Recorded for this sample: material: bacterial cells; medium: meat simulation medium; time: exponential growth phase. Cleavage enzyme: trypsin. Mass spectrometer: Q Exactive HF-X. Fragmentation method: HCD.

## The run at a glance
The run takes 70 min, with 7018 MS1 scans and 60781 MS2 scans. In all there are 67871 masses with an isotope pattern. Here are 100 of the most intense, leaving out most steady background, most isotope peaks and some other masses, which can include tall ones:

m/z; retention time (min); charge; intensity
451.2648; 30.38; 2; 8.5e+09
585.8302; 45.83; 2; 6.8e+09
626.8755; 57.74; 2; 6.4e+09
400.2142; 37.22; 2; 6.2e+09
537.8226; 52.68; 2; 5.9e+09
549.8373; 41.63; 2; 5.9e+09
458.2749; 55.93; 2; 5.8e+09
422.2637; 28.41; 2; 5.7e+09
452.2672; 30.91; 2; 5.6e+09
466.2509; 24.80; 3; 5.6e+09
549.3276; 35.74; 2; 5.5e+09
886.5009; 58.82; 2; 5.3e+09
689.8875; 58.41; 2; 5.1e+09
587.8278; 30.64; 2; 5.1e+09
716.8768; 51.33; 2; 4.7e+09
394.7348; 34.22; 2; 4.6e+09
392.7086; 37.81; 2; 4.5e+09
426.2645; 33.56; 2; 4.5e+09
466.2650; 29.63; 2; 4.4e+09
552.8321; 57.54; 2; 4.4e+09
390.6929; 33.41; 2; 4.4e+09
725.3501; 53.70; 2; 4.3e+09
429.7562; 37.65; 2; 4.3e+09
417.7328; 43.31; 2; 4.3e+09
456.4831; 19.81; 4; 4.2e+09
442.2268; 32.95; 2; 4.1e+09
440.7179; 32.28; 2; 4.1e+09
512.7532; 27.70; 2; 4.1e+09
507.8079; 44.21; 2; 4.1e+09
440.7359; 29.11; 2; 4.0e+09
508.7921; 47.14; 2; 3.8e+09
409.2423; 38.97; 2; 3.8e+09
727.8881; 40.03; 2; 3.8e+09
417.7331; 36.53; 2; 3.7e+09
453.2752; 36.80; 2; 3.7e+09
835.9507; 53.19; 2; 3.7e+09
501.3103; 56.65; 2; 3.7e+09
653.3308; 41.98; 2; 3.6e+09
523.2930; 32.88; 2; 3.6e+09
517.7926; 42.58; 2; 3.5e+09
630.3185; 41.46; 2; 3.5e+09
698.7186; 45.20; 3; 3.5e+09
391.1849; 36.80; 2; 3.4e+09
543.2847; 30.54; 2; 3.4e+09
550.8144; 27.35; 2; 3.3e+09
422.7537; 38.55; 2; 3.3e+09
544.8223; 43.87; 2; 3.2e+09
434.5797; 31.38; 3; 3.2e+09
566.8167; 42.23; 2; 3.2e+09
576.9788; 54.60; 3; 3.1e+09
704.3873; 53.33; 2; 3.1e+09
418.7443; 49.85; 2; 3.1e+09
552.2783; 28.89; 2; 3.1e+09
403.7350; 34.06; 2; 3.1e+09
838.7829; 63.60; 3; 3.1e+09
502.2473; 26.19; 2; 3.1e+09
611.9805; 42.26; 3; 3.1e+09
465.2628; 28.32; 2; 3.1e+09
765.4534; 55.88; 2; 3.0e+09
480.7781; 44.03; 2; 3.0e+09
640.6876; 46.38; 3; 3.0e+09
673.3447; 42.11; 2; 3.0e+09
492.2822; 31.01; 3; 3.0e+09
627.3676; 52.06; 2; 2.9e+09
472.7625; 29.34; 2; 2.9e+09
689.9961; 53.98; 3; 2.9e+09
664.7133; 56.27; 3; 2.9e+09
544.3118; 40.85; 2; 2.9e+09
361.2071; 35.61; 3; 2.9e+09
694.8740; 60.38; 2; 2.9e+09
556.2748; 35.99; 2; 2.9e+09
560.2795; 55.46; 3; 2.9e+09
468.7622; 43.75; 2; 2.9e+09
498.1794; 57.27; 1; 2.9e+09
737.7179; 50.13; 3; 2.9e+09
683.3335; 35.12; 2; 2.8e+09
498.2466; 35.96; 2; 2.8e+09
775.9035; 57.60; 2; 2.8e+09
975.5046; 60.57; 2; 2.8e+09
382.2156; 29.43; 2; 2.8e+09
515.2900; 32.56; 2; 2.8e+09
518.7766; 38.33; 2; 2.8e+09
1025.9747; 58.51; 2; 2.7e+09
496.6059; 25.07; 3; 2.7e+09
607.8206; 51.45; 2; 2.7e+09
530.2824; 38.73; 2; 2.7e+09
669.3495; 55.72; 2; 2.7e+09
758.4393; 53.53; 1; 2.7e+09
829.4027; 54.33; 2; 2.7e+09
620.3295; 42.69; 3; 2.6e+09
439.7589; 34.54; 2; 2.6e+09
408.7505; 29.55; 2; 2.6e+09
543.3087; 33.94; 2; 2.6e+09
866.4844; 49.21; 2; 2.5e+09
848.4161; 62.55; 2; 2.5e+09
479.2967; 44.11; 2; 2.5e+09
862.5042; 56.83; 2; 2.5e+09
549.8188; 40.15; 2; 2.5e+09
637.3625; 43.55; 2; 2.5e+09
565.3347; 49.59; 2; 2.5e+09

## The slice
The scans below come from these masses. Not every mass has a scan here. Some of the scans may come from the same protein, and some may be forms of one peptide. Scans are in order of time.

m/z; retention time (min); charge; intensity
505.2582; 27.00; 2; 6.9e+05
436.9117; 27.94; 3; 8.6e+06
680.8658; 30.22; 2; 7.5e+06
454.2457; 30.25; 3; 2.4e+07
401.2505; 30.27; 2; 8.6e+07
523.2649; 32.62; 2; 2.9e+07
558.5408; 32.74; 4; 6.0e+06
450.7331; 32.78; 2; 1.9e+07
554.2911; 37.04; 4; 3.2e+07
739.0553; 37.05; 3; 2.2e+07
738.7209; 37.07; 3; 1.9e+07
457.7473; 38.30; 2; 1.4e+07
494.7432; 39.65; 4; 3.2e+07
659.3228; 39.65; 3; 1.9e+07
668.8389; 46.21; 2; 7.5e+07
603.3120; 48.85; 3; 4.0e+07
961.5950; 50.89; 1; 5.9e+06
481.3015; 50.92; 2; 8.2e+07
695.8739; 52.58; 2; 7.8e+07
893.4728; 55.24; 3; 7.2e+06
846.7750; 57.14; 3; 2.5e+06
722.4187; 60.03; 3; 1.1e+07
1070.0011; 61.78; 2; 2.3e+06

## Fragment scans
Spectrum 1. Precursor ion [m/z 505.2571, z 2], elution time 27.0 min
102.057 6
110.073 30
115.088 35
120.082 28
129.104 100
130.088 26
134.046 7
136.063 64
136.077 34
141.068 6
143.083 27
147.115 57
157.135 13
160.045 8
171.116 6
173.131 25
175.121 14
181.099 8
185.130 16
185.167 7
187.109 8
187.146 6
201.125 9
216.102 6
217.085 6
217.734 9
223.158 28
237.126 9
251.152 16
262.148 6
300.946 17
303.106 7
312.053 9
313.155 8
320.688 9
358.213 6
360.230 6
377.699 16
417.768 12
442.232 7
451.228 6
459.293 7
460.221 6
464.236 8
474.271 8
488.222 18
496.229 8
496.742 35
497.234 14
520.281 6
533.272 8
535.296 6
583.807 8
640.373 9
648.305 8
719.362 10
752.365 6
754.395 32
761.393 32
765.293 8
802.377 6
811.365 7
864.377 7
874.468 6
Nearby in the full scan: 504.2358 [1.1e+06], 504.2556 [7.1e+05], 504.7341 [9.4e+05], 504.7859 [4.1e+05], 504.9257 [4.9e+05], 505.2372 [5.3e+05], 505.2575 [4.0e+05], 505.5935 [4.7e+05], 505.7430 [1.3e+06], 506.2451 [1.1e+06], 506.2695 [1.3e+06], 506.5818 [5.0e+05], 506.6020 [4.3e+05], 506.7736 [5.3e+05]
Assignment: no reliable match

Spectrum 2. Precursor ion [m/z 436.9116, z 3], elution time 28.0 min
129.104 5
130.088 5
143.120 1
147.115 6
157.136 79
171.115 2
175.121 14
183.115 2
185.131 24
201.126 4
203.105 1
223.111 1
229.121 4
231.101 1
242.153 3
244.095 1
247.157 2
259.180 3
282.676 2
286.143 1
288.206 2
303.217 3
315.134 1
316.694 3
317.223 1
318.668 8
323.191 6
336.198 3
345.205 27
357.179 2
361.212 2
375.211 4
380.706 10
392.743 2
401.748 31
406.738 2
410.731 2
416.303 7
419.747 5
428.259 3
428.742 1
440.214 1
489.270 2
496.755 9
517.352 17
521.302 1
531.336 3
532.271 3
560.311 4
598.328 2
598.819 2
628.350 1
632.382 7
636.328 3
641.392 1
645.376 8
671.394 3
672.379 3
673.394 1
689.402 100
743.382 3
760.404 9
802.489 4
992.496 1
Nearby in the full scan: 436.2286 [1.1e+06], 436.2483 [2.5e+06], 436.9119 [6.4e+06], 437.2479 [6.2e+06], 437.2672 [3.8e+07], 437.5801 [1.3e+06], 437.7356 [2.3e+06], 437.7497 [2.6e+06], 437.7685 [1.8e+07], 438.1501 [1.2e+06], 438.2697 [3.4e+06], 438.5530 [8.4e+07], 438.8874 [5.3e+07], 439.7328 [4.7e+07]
Assignment: LNRHDLAGDAVK - fairly high
Source protein: Histidine phosphatase family protein (KII88_06410, A0AB35FZK0)
Identified fragments:
| m/z | ion |
|---|---|
| 129.10 | y1-H2O |
| 130.09 | y1-NH3 |
| 147.12 | y1 |
| 317.22 | y3 |
| 318.67 | b5^2+ |
| 375.21 | b6^2+ |
| 410.73 | b7^2+ |
| 489.27 | y5 |
| 496.76 | b9^2+ |
| 521.30 | b4 |
| 532.27 | b10^2+ |
| 560.31 | y6 |
| 598.33 | y11^2+ |
| 636.33 | b5 |
| 673.39 | y7 |
| 992.50 | b9 |

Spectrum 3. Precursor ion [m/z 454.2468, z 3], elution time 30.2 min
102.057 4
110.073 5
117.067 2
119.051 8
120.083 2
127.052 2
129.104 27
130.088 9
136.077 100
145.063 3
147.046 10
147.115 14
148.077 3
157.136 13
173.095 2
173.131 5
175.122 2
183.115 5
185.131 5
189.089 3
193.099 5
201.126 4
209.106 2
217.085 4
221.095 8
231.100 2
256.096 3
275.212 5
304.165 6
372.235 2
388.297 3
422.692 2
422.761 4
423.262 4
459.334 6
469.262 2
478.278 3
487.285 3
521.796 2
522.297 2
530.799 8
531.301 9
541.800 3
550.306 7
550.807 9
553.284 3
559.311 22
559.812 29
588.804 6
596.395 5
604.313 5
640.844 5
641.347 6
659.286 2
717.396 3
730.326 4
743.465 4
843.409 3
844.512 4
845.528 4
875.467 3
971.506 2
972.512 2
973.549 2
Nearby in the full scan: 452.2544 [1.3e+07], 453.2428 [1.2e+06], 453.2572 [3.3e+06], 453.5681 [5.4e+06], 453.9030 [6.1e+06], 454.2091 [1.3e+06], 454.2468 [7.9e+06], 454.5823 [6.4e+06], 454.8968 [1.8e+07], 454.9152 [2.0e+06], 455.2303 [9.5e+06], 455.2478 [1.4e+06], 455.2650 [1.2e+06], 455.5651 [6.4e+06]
Assignment: ALATESAIGKDER - fairly high
Source protein: Uncharacterized protein (KII88_01165, A0AB35FWU0)
Identified fragments:
| m/z | ion |
|---|---|
| 102.06 | E immonium |
| 157.14 | a2 |
| 175.12 | y1 |
| 185.13 | b2 |
| 304.17 | y2 |
| 553.28 | y10^2+ |
| 588.80 | y11^2+ |
| 604.31 | y5 |
| 717.40 | y6 |
| 875.47 | y8 |

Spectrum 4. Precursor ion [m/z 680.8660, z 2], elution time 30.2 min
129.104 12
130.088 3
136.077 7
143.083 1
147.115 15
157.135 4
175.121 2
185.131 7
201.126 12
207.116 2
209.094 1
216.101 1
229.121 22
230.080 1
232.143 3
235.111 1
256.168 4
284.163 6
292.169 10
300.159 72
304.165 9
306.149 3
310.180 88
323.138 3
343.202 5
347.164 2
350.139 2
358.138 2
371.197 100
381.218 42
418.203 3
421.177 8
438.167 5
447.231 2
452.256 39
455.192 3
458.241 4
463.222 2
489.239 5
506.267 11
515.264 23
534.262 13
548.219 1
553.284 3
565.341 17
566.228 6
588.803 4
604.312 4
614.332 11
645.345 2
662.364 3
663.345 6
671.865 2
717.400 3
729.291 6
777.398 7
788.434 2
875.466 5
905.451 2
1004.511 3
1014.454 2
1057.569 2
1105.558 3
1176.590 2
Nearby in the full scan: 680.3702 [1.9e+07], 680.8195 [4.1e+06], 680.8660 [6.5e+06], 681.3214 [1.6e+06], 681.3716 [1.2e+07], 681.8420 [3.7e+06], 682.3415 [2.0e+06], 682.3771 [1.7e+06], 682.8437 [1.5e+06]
Same neutral mass as scan 3, at another charge and at about the same time. Recurring here: that scan's b2, y1, y2, y5, y6, y8, y10^2+ and y11^2+.
Assignment: ALATESAIGKDER - fairly high
Source protein: Uncharacterized protein (KII88_01165, A0AB35FWU0)
Identified fragments:
| m/z | ion |
|---|---|
| 157.14 | a2 |
| 175.12 | y1 |
| 185.13 | b2 |
| 256.17 | b3 |
| 304.17 | y2 |
| 553.28 | y10^2+ |
| 588.80 | y11^2+ |
| 604.31 | y5 |
| 645.35 | y12^2+ |
| 671.87 | parent-H2O^2+ |
| 717.40 | y6 |
| 788.43 | y7 |
| 875.47 | y8 |
| 1004.51 | y9 |
| 1057.57 | b11 |
| 1105.56 | y10 |
| 1176.59 | y11 |
Apparently also in the isolation window: EPNDQYVGPEGR/2 at m/z 680.82, with y2 232.14, y4 458.24, y5 515.26, y6 614.33, y7 777.40

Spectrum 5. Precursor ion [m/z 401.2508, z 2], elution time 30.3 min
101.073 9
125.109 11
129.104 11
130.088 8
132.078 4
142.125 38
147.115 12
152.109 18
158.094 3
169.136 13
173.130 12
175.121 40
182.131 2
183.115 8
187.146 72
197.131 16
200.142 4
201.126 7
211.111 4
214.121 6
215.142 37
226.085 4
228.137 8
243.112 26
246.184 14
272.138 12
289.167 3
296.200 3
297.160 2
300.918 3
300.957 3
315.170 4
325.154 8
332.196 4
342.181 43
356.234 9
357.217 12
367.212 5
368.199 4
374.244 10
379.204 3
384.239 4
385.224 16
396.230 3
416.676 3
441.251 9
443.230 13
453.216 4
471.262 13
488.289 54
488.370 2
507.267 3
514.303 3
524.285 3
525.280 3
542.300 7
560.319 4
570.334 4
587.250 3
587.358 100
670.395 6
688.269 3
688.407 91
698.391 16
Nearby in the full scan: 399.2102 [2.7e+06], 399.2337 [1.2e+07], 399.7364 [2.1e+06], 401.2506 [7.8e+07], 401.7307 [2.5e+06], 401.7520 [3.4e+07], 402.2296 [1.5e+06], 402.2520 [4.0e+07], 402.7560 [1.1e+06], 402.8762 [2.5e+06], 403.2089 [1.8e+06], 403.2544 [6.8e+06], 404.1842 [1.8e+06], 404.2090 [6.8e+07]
Assignment: LTVNQVK - high
Source protein: DUF4811 domain-containing protein (KII88_06710, A0AB35FZT2)
Identified fragments:
| m/z | ion |
|---|---|
| 101.07 | Q immonium |
| 129.10 | y1-H2O |
| 130.09 | y1-NH3 |
| 147.12 | y1 |
| 173.13 | int TV-CO |
| 183.12 | int TV-H2O |
| 187.15 | a2 |
| 197.13 | b2-H2O |
| 200.14 | int QV-CO |
| 201.13 | int TV |
| 214.12 | int VN |
| 215.14 | b2 |
| 228.14 | int QV |
| 243.11 | int NQ |
| 246.18 | y2 |
| 296.20 | b3-H2O |
| 297.16 | int TVN-H2O |
| 315.17 | int TVN |
| 342.18 | int VNQ |
| 356.23 | y3-H2O |
| 357.22 | y3-NH3 |
| 374.24 | y3 |
| 441.25 | int VNQV |
| 443.23 | int TVNQ |
| 471.26 | y4-NH3 |
| 488.29 | y4 |
| 570.33 | y5-NH3 |
| 587.36 | y5 |
| 670.40 | y6-H2O |
| 688.41 | y6 |

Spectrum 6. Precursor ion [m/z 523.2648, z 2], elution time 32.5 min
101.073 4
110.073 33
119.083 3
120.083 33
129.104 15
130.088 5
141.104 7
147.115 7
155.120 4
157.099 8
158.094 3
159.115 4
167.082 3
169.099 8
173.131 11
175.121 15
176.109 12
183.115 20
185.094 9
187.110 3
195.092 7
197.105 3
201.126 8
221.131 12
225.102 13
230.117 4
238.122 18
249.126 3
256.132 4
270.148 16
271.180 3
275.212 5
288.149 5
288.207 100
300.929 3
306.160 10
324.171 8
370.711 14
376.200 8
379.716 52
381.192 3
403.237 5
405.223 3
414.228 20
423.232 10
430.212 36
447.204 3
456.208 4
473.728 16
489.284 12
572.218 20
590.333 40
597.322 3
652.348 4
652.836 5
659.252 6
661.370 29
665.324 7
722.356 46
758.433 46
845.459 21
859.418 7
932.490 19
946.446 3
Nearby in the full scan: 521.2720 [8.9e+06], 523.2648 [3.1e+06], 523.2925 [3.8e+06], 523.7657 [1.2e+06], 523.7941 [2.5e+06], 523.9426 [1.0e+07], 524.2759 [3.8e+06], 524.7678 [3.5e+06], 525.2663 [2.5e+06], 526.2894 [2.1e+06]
Assignment: VSHGFDDIR - high
Source protein: Histidine phosphatase family protein (KII88_06410, A0AB35FZK0)
Identified fragments:
| m/z | ion |
|---|---|
| 110.07 | H immonium |
| 120.08 | F immonium |
| 158.09 | y1-NH3 |
| 159.12 | a2 |
| 169.10 | b2-H2O |
| 175.12 | y1 |
| 187.11 | b2 |
| 271.18 | y2-NH3 |
| 288.21 | y2 |
| 306.16 | b3-H2O |
| 324.17 | b3 |
| 381.19 | b4 |
| 403.24 | y3 |
| 430.21 | y7^2+ |
| 473.73 | y8^2+ |
| 722.36 | y6 |
| 859.42 | y7 |
| 946.45 | y8 |
Apparently also in the isolation window: LSSPATLNSR/2 at m/z 523.29, with b2 201.13, y3 376.20, y4 489.28, y5 590.33, y6 661.37, y8 845.46, y9 932.49

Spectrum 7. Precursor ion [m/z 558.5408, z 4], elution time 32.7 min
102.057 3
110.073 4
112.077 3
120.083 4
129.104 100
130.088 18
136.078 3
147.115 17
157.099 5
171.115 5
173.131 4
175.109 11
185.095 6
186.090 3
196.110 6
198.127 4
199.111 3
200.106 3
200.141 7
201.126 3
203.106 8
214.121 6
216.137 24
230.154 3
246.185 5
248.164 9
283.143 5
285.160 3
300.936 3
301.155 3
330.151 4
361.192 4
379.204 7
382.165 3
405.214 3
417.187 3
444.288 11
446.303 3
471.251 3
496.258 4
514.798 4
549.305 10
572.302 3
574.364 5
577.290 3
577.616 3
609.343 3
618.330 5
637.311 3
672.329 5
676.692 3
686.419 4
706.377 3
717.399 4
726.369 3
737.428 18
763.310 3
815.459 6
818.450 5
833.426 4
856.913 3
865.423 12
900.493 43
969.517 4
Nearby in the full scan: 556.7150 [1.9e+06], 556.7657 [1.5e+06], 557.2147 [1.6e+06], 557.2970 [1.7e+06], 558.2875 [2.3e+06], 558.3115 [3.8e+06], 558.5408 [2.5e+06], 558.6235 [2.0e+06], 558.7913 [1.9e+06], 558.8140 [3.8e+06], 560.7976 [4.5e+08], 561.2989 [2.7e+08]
Assignment: TTVAKPDLNM[+15.9949]TTSHVNVSGNK picked at isotope +1 - fairly high
Source protein: DUF4811 domain-containing protein (KII88_06710, A0AB35FZT2)
Identified fragments:
| m/z | ion |
|---|---|
| 110.07 | H immonium |
| 129.10 | y1-H2O |
| 130.09 | y1-NH3 |
| 147.12 | y1 |
| 175.11 | a2 |
| 185.10 | b2-H2O |
| 203.11 | b2 |
| 301.16 | y3-NH3 |
| 405.21 | y4 |
| 471.25 | y9^2+ |
| 572.30 | y11^2+ |
| 577.29 | y16^3+ |
| 618.33 | y6 |
| 637.31 | y12-NH3^2+ |
| 676.69 | y19^3+ |
| 717.40 | y7 |
| 833.43 | y16-CH4SO^2+ |
| 856.91 | y16-NH3^2+ |
| 865.42 | y16^2+ |

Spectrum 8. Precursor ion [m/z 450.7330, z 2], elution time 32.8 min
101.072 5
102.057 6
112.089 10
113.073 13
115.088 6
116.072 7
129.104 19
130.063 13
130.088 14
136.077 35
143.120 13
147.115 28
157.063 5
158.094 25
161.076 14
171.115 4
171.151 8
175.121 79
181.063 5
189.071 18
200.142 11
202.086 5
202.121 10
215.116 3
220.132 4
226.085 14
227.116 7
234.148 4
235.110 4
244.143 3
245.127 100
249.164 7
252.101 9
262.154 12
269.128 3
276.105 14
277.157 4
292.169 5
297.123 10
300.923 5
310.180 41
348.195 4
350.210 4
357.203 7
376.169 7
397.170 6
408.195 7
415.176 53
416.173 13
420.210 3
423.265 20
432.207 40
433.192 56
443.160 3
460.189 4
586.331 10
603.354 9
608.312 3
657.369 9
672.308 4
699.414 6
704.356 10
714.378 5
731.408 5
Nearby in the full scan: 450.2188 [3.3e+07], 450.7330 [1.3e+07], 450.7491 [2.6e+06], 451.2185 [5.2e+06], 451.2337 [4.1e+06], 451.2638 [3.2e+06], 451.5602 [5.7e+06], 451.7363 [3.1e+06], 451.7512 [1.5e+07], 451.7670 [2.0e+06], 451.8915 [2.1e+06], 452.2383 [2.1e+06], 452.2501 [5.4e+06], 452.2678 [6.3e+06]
Assignment: ENAYIYK - high
Source protein: DUF4811 domain-containing protein (KII88_06710, A0AB35FZT2)
Identified fragments:
| m/z | ion |
|---|---|
| 102.06 | a1 |
| 129.10 | y1-H2O |
| 130.09 | y1-NH3 |
| 136.08 | Y immonium |
| 147.12 | y1 |
| 226.09 | b2-H2O |
| 292.17 | y2-H2O |
| 297.12 | b3-H2O |
| 310.18 | y2 |
| 348.20 | int AYI |
| 423.27 | y3 |
| 460.19 | b4-H2O |
| 586.33 | y4 |
| 657.37 | y5 |

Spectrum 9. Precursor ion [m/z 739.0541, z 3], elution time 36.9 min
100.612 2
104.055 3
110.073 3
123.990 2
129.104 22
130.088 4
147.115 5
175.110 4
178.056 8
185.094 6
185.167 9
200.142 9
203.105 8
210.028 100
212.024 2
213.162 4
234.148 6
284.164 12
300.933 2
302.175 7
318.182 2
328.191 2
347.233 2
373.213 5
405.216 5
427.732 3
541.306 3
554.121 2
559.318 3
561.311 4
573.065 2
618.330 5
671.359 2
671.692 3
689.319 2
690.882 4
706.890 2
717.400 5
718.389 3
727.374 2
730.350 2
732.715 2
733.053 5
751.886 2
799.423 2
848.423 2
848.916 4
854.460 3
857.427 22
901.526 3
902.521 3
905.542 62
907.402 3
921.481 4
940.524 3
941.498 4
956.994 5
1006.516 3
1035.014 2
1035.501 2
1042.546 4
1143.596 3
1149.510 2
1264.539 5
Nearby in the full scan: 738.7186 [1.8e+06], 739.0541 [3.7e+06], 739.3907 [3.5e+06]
Assignment: TTVAKPDLNMTTSHVNVSGNK picked at isotope +1 - high
Source protein: DUF4811 domain-containing protein (KII88_06710, A0AB35FZT2)
Identified fragments:
| m/z | ion |
|---|---|
| 104.06 | M immonium |
| 110.07 | H immonium |
| 129.10 | y1-H2O |
| 130.09 | y1-NH3 |
| 147.12 | y1 |
| 175.11 | a2 |
| 185.09 | b2-H2O |
| 203.11 | b2 |
| 284.16 | b3-H2O |
| 302.18 | b3 |
| 318.18 | y3 |
| 373.21 | b4 |
| 405.22 | y4 |
| 427.73 | y8^2+ |
| 618.33 | y6 |
| 671.36 | y19^3+ |
| 671.69 | y19^3+ isotope |
| 717.40 | y7 |
| 732.72 | parent-H2O^3+ |
| 733.05 | parent-NH3^3+ |
| 848.42 | y16-H2O^2+ |
| 848.92 | y16-NH3^2+ |
| 854.46 | y8 |
| 857.43 | y16^2+ |
| 921.48 | y17^2+ |
| 940.52 | b9 |
| 941.50 | y9 |
| 956.99 | y18^2+ |
| 1042.55 | y10 |
| 1143.60 | y11 |

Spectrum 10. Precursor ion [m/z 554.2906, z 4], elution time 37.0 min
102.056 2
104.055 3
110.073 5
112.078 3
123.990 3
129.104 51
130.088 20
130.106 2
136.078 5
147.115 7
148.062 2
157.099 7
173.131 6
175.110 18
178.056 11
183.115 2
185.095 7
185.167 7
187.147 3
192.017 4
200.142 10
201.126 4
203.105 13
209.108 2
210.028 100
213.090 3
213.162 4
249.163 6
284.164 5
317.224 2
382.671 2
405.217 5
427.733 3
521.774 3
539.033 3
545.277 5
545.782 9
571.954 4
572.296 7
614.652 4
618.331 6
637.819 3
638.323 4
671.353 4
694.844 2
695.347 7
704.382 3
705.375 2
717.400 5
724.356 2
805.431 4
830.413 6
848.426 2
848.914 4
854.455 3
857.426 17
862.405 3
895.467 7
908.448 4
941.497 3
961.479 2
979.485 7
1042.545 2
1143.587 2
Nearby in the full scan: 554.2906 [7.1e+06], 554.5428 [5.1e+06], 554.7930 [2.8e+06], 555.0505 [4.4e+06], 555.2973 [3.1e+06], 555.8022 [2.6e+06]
Assignment: TTVAKPDLNMTTSHVNVSGNK - high
Source protein: DUF4811 domain-containing protein (KII88_06710, A0AB35FZT2)
Identified fragments:
| m/z | ion |
|---|---|
| 104.06 | M immonium |
| 110.07 | H immonium |
| 129.10 | y1-H2O |
| 130.09 | y1-NH3 |
| 130.11 | y1-H2O isotope |
| 147.12 | y1 |
| 175.11 | a2 |
| 185.10 | b2-H2O |
| 203.11 | b2 |
| 284.16 | b3-H2O |
| 405.22 | y4 |
| 427.73 | y8^2+ |
| 521.77 | y10^2+ |
| 571.95 | y16^3+ |
| 572.30 | y11^2+ |
| 614.65 | y17^3+ |
| 618.33 | y6 |
| 637.82 | y12^2+ |
| 638.32 | y18^3+ |
| 671.35 | y19^3+ |
| 694.84 | y13^2+ |
| 717.40 | y7 |
| 848.43 | y16-H2O^2+ |
| 848.91 | y16-NH3^2+ |
| 854.46 | y8 |
| 857.43 | y16^2+ |
| 941.50 | y9 |
| 1042.55 | y10 |
| 1143.59 | y11 |

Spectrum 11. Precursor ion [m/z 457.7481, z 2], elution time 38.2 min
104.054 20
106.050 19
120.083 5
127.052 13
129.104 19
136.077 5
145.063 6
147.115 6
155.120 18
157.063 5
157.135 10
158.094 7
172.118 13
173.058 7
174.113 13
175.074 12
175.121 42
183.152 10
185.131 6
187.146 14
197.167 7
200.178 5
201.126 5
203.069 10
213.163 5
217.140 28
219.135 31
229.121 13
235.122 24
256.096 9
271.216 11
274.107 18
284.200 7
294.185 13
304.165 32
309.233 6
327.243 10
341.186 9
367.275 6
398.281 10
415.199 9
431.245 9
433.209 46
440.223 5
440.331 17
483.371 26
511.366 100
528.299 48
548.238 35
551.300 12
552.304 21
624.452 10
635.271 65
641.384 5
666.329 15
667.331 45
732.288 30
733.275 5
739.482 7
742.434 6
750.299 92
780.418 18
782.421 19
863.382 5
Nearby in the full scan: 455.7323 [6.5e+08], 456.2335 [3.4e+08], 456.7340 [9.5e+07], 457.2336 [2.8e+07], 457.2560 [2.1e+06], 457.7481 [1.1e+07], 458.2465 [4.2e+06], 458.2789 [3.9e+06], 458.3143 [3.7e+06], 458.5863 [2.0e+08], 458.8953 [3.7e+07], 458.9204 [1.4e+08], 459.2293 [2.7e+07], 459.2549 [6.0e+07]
Assignment: unidentified

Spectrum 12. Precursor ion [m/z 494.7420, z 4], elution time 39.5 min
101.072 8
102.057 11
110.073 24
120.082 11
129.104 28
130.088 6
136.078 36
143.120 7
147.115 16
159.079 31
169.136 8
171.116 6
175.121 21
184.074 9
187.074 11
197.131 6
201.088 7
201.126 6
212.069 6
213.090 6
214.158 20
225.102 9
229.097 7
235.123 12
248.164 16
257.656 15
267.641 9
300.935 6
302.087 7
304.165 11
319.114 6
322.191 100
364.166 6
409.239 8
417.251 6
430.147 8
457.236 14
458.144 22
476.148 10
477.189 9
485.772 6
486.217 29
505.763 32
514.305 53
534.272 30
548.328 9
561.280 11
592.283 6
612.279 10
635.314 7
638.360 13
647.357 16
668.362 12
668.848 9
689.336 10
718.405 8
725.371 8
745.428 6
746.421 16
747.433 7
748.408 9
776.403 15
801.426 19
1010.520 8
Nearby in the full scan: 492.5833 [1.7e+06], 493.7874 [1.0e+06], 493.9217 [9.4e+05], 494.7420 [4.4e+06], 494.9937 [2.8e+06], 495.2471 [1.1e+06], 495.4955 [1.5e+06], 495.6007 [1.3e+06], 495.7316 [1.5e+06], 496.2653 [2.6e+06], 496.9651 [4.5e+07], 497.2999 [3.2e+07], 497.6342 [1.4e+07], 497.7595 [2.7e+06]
Assignment: NNTSHSPVEPHELPDFR - high
Source protein: Histidine phosphatase family protein (KII88_06410, A0AB35FZK0)
Identified fragments:
| m/z | ion |
|---|---|
| 102.06 | E immonium |
| 110.07 | H immonium |
| 120.08 | F immonium |
| 175.12 | y1 |
| 212.07 | b2-NH3 |
| 229.10 | b2 |
| 267.64 | y4^2+ |
| 322.19 | y2 |
| 364.17 | int EPH |
| 457.24 | y7^2+ |
| 505.76 | y8^2+ |
| 534.27 | y4 |
| 561.28 | y9-H2O^2+ |
| 647.36 | y5 |
| 689.34 | int PVEPHE |
| 776.40 | y6 |
| 1010.52 | y8 |

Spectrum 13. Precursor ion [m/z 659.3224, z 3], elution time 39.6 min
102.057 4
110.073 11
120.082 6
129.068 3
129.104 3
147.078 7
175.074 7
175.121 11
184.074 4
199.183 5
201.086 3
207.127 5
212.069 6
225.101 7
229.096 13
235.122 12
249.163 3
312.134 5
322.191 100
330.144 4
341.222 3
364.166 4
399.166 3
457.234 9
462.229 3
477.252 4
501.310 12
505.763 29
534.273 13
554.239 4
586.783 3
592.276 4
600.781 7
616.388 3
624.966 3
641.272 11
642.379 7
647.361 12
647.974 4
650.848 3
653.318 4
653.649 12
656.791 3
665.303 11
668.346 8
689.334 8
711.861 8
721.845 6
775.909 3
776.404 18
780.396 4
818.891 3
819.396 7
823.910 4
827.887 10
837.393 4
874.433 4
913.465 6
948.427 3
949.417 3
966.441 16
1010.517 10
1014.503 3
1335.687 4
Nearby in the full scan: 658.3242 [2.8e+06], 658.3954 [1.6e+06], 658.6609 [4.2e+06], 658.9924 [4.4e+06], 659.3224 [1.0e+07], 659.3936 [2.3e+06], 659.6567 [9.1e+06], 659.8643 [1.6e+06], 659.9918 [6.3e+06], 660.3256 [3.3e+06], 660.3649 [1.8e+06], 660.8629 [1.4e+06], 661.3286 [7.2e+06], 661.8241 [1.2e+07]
The same neutral mass as scan 12, at another charge and at about the same time. The peaks in common include scan 12's y1, y2, y4, y5, y6, y7^2+, y8 and y8^2+.
Assignment: NNTSHSPVEPHELPDFR - high
Source protein: Histidine phosphatase family protein (KII88_06410, A0AB35FZK0)
Identified fragments:
| m/z | ion |
|---|---|
| 102.06 | E immonium |
| 110.07 | H immonium |
| 120.08 | F immonium |
| 175.12 | y1 |
| 207.13 | int PH-CO |
| 212.07 | b2-NH3 |
| 225.10 | int SH |
| 229.10 | b2 |
| 235.12 | int PH |
| 312.13 | b3-H2O |
| 322.19 | y2 |
| 330.14 | b3 |
| 364.17 | int EPH |
| 399.17 | b4-H2O |
| 457.23 | y7^2+ |
| 477.25 | int PHEL |
| 505.76 | y8^2+ |
| 534.27 | y4 |
| 554.24 | b5 |
| 600.78 | b11^2+ |
| 641.27 | b6 |
| 647.36 | y5 |
| 653.32 | parent-H2O^3+ |
| 653.65 | parent-NH3^3+ |
| 656.79 | b12-NH3^2+ |
| 665.30 | b12^2+ |
| 668.35 | y11^2+ |
| 689.33 | int PVEPHE |
| 711.86 | y12^2+ |
| 721.85 | b13^2+ |
| 776.40 | y6 |
| 780.40 | y13^2+ |
| 823.91 | y14^2+ |
| 827.89 | b15^2+ |
| 837.39 | b8 |
| 874.43 | y15^2+ |
| 913.47 | y7 |
| 948.43 | b9-H2O |
| 949.42 | b9-NH3 |
| 966.44 | b9 |
| 1010.52 | y8 |
| 1335.69 | y11 |

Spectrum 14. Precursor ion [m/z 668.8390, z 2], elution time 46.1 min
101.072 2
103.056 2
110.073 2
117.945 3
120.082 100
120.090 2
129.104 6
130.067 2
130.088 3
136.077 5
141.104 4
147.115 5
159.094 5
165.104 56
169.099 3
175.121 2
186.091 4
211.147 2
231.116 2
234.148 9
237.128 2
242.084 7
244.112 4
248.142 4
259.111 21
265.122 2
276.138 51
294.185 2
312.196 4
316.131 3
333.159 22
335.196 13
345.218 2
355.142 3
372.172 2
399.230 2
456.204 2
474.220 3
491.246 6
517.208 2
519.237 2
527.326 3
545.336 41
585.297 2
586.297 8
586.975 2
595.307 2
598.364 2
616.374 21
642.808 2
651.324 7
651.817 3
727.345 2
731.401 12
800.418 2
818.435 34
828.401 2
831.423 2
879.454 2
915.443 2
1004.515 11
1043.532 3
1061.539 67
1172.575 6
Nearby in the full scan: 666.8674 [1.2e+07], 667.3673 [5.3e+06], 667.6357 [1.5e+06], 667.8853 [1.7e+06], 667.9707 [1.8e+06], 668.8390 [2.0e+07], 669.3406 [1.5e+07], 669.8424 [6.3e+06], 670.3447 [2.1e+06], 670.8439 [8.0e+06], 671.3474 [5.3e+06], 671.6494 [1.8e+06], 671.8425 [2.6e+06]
Assignment: FQGWSDAPLTSK - high
Source protein: Histidine phosphatase family protein (KII88_06410, A0AB35FZK0)
Identified fragments:
| m/z | ion |
|---|---|
| 101.07 | Q immonium |
| 120.08 | F immonium |
| 129.10 | y1-H2O |
| 130.09 | y1-NH3 |
| 141.10 | int AP-CO |
| 147.12 | y1 |
| 159.09 | W immonium |
| 169.10 | int AP |
| 186.09 | int QG |
| 211.15 | int PL |
| 234.15 | y2 |
| 244.11 | int GW |
| 248.14 | a2 |
| 259.11 | b2-NH3 |
| 276.14 | b2 |
| 294.19 | int PLT-H2O |
| 312.20 | int PLT |
| 316.13 | b3-NH3 |
| 333.16 | b3 |
| 335.20 | y3 |
| 372.17 | int QGW |
| 399.23 | int PLTS |
| 491.25 | a4 |
| 519.24 | b4 |
| 527.33 | y5-H2O |
| 545.34 | y5 |
| 586.30 | y11-H2O^2+ |
| 595.31 | y11^2+ |
| 598.36 | y6-H2O |
| 616.37 | y6 |
| 731.40 | y7 |
| 800.42 | y8-H2O |
| 818.44 | y8 |
| 1004.52 | y9 |
| 1043.53 | y10-H2O |
| 1061.54 | y10 |
| 1172.58 | y11-NH3 |

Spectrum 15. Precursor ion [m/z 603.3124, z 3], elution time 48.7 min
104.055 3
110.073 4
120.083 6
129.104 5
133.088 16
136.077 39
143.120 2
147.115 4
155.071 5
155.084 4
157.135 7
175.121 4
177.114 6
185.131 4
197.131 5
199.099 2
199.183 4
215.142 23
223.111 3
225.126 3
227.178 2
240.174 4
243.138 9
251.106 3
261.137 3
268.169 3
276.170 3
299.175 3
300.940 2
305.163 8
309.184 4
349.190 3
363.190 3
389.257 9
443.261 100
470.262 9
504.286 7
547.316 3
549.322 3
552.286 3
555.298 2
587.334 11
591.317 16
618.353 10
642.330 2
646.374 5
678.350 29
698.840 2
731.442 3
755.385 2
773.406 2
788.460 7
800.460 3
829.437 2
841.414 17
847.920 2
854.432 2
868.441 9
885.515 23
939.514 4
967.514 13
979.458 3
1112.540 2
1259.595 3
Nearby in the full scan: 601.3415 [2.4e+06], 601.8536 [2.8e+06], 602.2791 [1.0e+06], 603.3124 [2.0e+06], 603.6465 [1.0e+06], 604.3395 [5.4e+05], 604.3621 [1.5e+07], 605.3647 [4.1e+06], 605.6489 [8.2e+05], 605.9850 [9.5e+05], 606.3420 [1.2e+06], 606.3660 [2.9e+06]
Assignment: LANIHFDGVYSSDLTR - high
Source protein: Histidine phosphatase family protein (KII88_06410, A0AB35FZK0)
Identified fragments:
| m/z | ion |
|---|---|
| 110.07 | H immonium |
| 120.08 | F immonium |
| 136.08 | Y immonium |
| 157.14 | a2 |
| 175.12 | y1 |
| 185.13 | b2 |
| 276.17 | y2 |
| 299.18 | b3 |
| 389.26 | y3 |
| 504.29 | y4 |
| 549.32 | b5 |
| 591.32 | y5 |
| 678.35 | y6 |
| 698.84 | y12^2+ |
| 755.39 | y13^2+ |
| 841.41 | y7 |
| 847.92 | y15^2+ |
| 868.44 | b8 |
| 939.51 | a9 |
| 967.51 | b9 |
| 1112.54 | y10 |
| 1259.60 | y11 |

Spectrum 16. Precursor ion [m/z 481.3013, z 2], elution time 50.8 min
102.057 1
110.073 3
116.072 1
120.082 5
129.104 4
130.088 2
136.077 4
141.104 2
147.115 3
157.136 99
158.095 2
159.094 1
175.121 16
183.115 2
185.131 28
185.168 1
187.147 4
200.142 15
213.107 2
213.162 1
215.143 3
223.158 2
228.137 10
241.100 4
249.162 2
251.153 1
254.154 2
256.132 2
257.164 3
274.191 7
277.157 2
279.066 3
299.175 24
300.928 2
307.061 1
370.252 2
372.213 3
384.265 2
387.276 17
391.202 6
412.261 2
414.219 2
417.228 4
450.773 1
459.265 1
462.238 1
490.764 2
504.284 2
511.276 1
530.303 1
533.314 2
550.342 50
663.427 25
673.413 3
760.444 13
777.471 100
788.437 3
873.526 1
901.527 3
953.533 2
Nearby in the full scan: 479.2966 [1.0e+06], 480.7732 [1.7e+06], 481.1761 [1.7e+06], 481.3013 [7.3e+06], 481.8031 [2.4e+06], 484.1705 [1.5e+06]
Assignment: AINLYIVR - high
Source protein: Histidine phosphatase family protein (KII88_06410, A0AB35FZK0)
Identified fragments:
| m/z | ion |
|---|---|
| 136.08 | Y immonium |
| 157.14 | a2 |
| 158.10 | y1-NH3 |
| 175.12 | y1 |
| 185.13 | b2 |
| 185.17 | int IV-CO |
| 200.14 | int IN-CO |
| 213.16 | int IV |
| 228.14 | int IN |
| 249.16 | int LY-CO |
| 257.16 | y2-NH3 |
| 274.19 | y2 |
| 277.16 | int LY |
| 299.18 | b3 |
| 370.25 | y3-NH3 |
| 384.27 | a4 |
| 387.28 | y3 |
| 391.20 | int NLY |
| 412.26 | b4 |
| 533.31 | y4-NH3 |
| 550.34 | y4 |
| 663.43 | y5 |
| 760.44 | y6-NH3 |
| 777.47 | y6 |
| 873.53 | y7-NH3 |

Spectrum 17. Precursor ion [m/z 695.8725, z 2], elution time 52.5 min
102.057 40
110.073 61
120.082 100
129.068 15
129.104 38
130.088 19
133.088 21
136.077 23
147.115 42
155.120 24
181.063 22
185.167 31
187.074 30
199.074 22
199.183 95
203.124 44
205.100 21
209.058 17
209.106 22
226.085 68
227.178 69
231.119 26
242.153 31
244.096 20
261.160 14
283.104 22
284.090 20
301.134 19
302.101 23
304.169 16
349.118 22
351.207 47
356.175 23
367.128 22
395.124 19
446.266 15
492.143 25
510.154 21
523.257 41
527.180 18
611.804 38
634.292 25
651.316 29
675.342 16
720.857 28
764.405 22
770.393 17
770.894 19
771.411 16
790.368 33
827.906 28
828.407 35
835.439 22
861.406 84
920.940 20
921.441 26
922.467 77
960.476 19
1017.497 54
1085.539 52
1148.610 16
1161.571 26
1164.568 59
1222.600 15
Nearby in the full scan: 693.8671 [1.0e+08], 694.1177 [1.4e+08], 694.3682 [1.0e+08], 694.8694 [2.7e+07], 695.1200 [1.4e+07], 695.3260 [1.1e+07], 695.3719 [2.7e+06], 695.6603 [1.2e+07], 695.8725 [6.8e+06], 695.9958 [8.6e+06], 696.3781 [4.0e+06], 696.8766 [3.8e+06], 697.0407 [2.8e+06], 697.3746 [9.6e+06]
Assignment: LLFGVAN[+0.9840]NDGEIK - fairly high
Source protein: DUF4811 domain-containing protein (KII88_06710, A0AB35FZT2)
Identified fragments:
| m/z | ion |
|---|---|
| 102.06 | E immonium |
| 120.08 | F immonium |
| 129.10 | y1-H2O |
| 130.09 | y1-NH3 |
| 147.12 | y1 |
| 199.18 | a2 |
| 227.18 | b2 |
| 284.09 | int DGE-H2O |
| 302.10 | int DGE |
| 304.17 | int FGV |
| 446.27 | y4 |
| 675.34 | y6 |
| 790.37 | y7 |
| 861.41 | y8 |
| 960.48 | y9 |
| 1017.50 | y10 |
| 1164.57 | y11 |

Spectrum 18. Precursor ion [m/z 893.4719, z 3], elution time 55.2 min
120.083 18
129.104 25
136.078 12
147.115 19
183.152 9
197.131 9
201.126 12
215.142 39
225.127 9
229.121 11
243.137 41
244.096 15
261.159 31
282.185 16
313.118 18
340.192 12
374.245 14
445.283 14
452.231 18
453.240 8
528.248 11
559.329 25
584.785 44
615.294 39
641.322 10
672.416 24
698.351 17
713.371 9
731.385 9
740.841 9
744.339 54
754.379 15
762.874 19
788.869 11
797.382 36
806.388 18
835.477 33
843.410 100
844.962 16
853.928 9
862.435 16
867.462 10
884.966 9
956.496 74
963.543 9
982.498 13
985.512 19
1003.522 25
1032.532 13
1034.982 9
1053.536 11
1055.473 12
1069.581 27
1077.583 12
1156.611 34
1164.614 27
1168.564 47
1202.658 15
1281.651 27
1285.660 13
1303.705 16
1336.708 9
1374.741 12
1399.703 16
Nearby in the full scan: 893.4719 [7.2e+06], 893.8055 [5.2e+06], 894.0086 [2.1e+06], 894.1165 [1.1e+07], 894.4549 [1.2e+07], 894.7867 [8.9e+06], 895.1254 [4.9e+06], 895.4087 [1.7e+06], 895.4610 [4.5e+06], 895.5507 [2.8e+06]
Assignment: ELIDEQKFPIETASNQYLNALNK - high
Source protein: Non-canonical purine NTP pyrophosphatase (KII88_06300, A0AB35G085)
Identified fragments:
| m/z | ion |
|---|---|
| 120.08 | F immonium |
| 129.10 | y1-H2O |
| 136.08 | Y immonium |
| 147.12 | y1 |
| 215.14 | a2 |
| 225.13 | b2-H2O |
| 243.14 | b2 |
| 261.16 | y2 |
| 374.25 | y3 |
| 445.28 | y4 |
| 453.24 | b4-H2O |
| 559.33 | y5 |
| 672.42 | y6 |
| 713.37 | b12-H2O^2+ |
| 835.48 | y7 |
| 963.54 | y8 |
| 985.51 | b8-H2O |
| 1003.52 | b8 |
| 1077.58 | y9 |
| 1164.61 | y10 |
| 1336.71 | y12 |
Apparently also in the isolation window: LPEREELDADINESLIVEYYNR/3 at m/z 894.12, with b3 340.19, y3 452.23, y4 615.29, y5 744.34, b6 754.38, y6 843.41, y7 956.50, b8 982.50, b9 1053.54, y8 1069.58, y9 1156.61, b10 1168.56, b11 1281.65, y10 1285.66, y11 1399.70

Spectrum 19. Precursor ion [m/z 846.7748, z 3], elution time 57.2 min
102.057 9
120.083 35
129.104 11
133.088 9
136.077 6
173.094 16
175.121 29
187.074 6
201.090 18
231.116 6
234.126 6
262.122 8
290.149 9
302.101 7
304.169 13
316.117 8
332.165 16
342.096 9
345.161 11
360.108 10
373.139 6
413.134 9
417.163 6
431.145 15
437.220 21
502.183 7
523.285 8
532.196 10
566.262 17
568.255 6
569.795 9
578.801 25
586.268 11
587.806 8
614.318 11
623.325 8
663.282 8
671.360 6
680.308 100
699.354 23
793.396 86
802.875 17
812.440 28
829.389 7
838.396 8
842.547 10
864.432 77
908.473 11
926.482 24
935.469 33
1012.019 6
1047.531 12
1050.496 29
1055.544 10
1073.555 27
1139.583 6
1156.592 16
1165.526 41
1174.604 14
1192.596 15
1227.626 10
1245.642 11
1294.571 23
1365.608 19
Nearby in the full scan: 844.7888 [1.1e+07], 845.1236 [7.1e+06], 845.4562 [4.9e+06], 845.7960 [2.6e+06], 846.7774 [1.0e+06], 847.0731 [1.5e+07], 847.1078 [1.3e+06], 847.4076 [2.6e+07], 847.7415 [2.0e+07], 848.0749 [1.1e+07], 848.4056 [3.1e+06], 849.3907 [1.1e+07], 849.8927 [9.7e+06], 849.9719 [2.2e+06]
Assignment: not identified

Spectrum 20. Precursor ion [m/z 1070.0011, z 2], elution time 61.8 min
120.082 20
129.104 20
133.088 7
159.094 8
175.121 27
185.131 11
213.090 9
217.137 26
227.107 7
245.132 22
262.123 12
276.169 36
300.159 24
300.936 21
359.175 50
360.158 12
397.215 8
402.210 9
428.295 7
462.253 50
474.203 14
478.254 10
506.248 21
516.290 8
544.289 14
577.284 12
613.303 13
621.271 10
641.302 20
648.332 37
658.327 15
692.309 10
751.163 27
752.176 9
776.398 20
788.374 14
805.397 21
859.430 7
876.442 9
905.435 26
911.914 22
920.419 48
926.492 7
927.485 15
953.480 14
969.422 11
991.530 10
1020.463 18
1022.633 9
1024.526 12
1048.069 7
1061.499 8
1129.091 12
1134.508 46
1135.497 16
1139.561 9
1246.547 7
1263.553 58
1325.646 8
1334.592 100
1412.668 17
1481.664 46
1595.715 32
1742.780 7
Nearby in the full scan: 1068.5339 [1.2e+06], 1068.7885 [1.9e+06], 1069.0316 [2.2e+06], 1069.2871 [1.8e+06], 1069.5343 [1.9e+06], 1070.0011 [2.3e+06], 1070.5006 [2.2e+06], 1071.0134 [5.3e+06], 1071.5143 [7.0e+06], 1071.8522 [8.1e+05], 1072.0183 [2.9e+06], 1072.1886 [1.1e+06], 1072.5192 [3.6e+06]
Assignment: LADPFNFAENDEQWWTR - high
Source protein: Histidine phosphatase family protein (KII88_06410, A0AB35FZK0)
Identified fragments:
| m/z | ion |
|---|---|
| 120.08 | F immonium |
| 159.09 | W immonium |
| 175.12 | y1 |
| 185.13 | b2 |
| 213.09 | int DP |
| 217.14 | int PF-CO |
| 245.13 | int PF |
| 262.12 | int FN |
| 276.17 | y2 |
| 300.16 | b3 |
| 359.18 | int PFN |
| 360.16 | int DPF |
| 397.22 | b4 |
| 462.25 | y3 |
| 474.20 | int DPFN |
| 506.25 | int PFNF |
| 516.29 | a5 |
| 544.29 | b5 |
| 577.28 | int PFNFA |
| 641.30 | b6-NH3 |
| 648.33 | y4 |
| 658.33 | b6 |
| 776.40 | y5 |
| 788.37 | b7-NH3 |
| 805.40 | b7 |
| 876.44 | b8 |
| 905.44 | y6 |
| 911.91 | y14-NH3^2+ |
| 920.42 | y14^2+ |
| 969.42 | y15-NH3^2+ |
| 1020.46 | y7 |
| 1134.51 | y8 |
| 1263.55 | y9 |
| 1334.59 | y10 |
| 1481.66 | y11 |
| 1595.72 | y12 |
| 1742.78 | y13 |

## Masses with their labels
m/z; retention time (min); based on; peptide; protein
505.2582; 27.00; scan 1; not assigned; -
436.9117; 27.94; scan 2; LNRHDLAGDAVK; Histidine phosphatase family protein (A0AB35FZK0)
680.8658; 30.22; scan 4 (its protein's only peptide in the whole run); ALATESAIGKDER; Uncharacterized protein (A0AB35FWU0) (rests on one peptide)
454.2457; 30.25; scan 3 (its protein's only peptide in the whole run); ALATESAIGKDER; Uncharacterized protein (A0AB35FWU0) (rests on one peptide)
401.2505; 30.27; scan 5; LTVNQVK; DUF4811 domain-containing protein (A0AB35FZT2)
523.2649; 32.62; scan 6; VSHGFDDIR; Histidine phosphatase family protein (A0AB35FZK0)
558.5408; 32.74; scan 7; TTVAKPDLNM[+15.9949]TTSHVNVSGNK picked at isotope +1; DUF4811 domain-containing protein (A0AB35FZT2)
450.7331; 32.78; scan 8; ENAYIYK; DUF4811 domain-containing protein (A0AB35FZT2)
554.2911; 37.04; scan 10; TTVAKPDLNMTTSHVNVSGNK; DUF4811 domain-containing protein (A0AB35FZT2)
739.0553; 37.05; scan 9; TTVAKPDLNMTTSHVNVSGNK picked at isotope +1; DUF4811 domain-containing protein (A0AB35FZT2)
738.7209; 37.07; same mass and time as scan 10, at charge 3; TTVAKPDLNMTTSHVNVSGNK; DUF4811 domain-containing protein (A0AB35FZT2)
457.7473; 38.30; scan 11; not assigned; -
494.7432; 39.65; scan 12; NNTSHSPVEPHELPDFR; Histidine phosphatase family protein (A0AB35FZK0)
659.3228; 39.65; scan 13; NNTSHSPVEPHELPDFR; Histidine phosphatase family protein (A0AB35FZK0)
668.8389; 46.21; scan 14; FQGWSDAPLTSK; Histidine phosphatase family protein (A0AB35FZK0)
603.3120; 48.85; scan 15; LANIHFDGVYSSDLTR; Histidine phosphatase family protein (A0AB35FZK0)
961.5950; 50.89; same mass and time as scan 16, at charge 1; AINLYIVR; Histidine phosphatase family protein (A0AB35FZK0)
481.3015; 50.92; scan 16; AINLYIVR; Histidine phosphatase family protein (A0AB35FZK0)
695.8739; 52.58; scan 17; LLFGVAN[+0.9840]NDGEIK; DUF4811 domain-containing protein (A0AB35FZT2)
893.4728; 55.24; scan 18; ELIDEQKFPIETASNQYLNALNK; Non-canonical purine NTP pyrophosphatase (A0AB35G085)
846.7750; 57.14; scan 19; not assigned; -
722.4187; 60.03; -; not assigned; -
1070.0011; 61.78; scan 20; LADPFNFAENDEQWWTR; Histidine phosphatase family protein (A0AB35FZK0)

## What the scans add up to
- Scans 2, 6, 12, 13, 14, 15, 16 and 20: 7 peptides of Histidine phosphatase family protein (KII88_06410, A0AB35FZK0). These scans cover residues 2-9, 21-32, 44-59, 70-86, 134-159 and 184-195 of its 221 residues.
- Scans 5, 7, 8, 9, 10 and 17: 4 peptides of DUF4811 domain-containing protein (KII88_06710, A0AB35FZT2). These scans cover residues 89-95, 103-123, 142-154 and 213-219 of its 225 residues.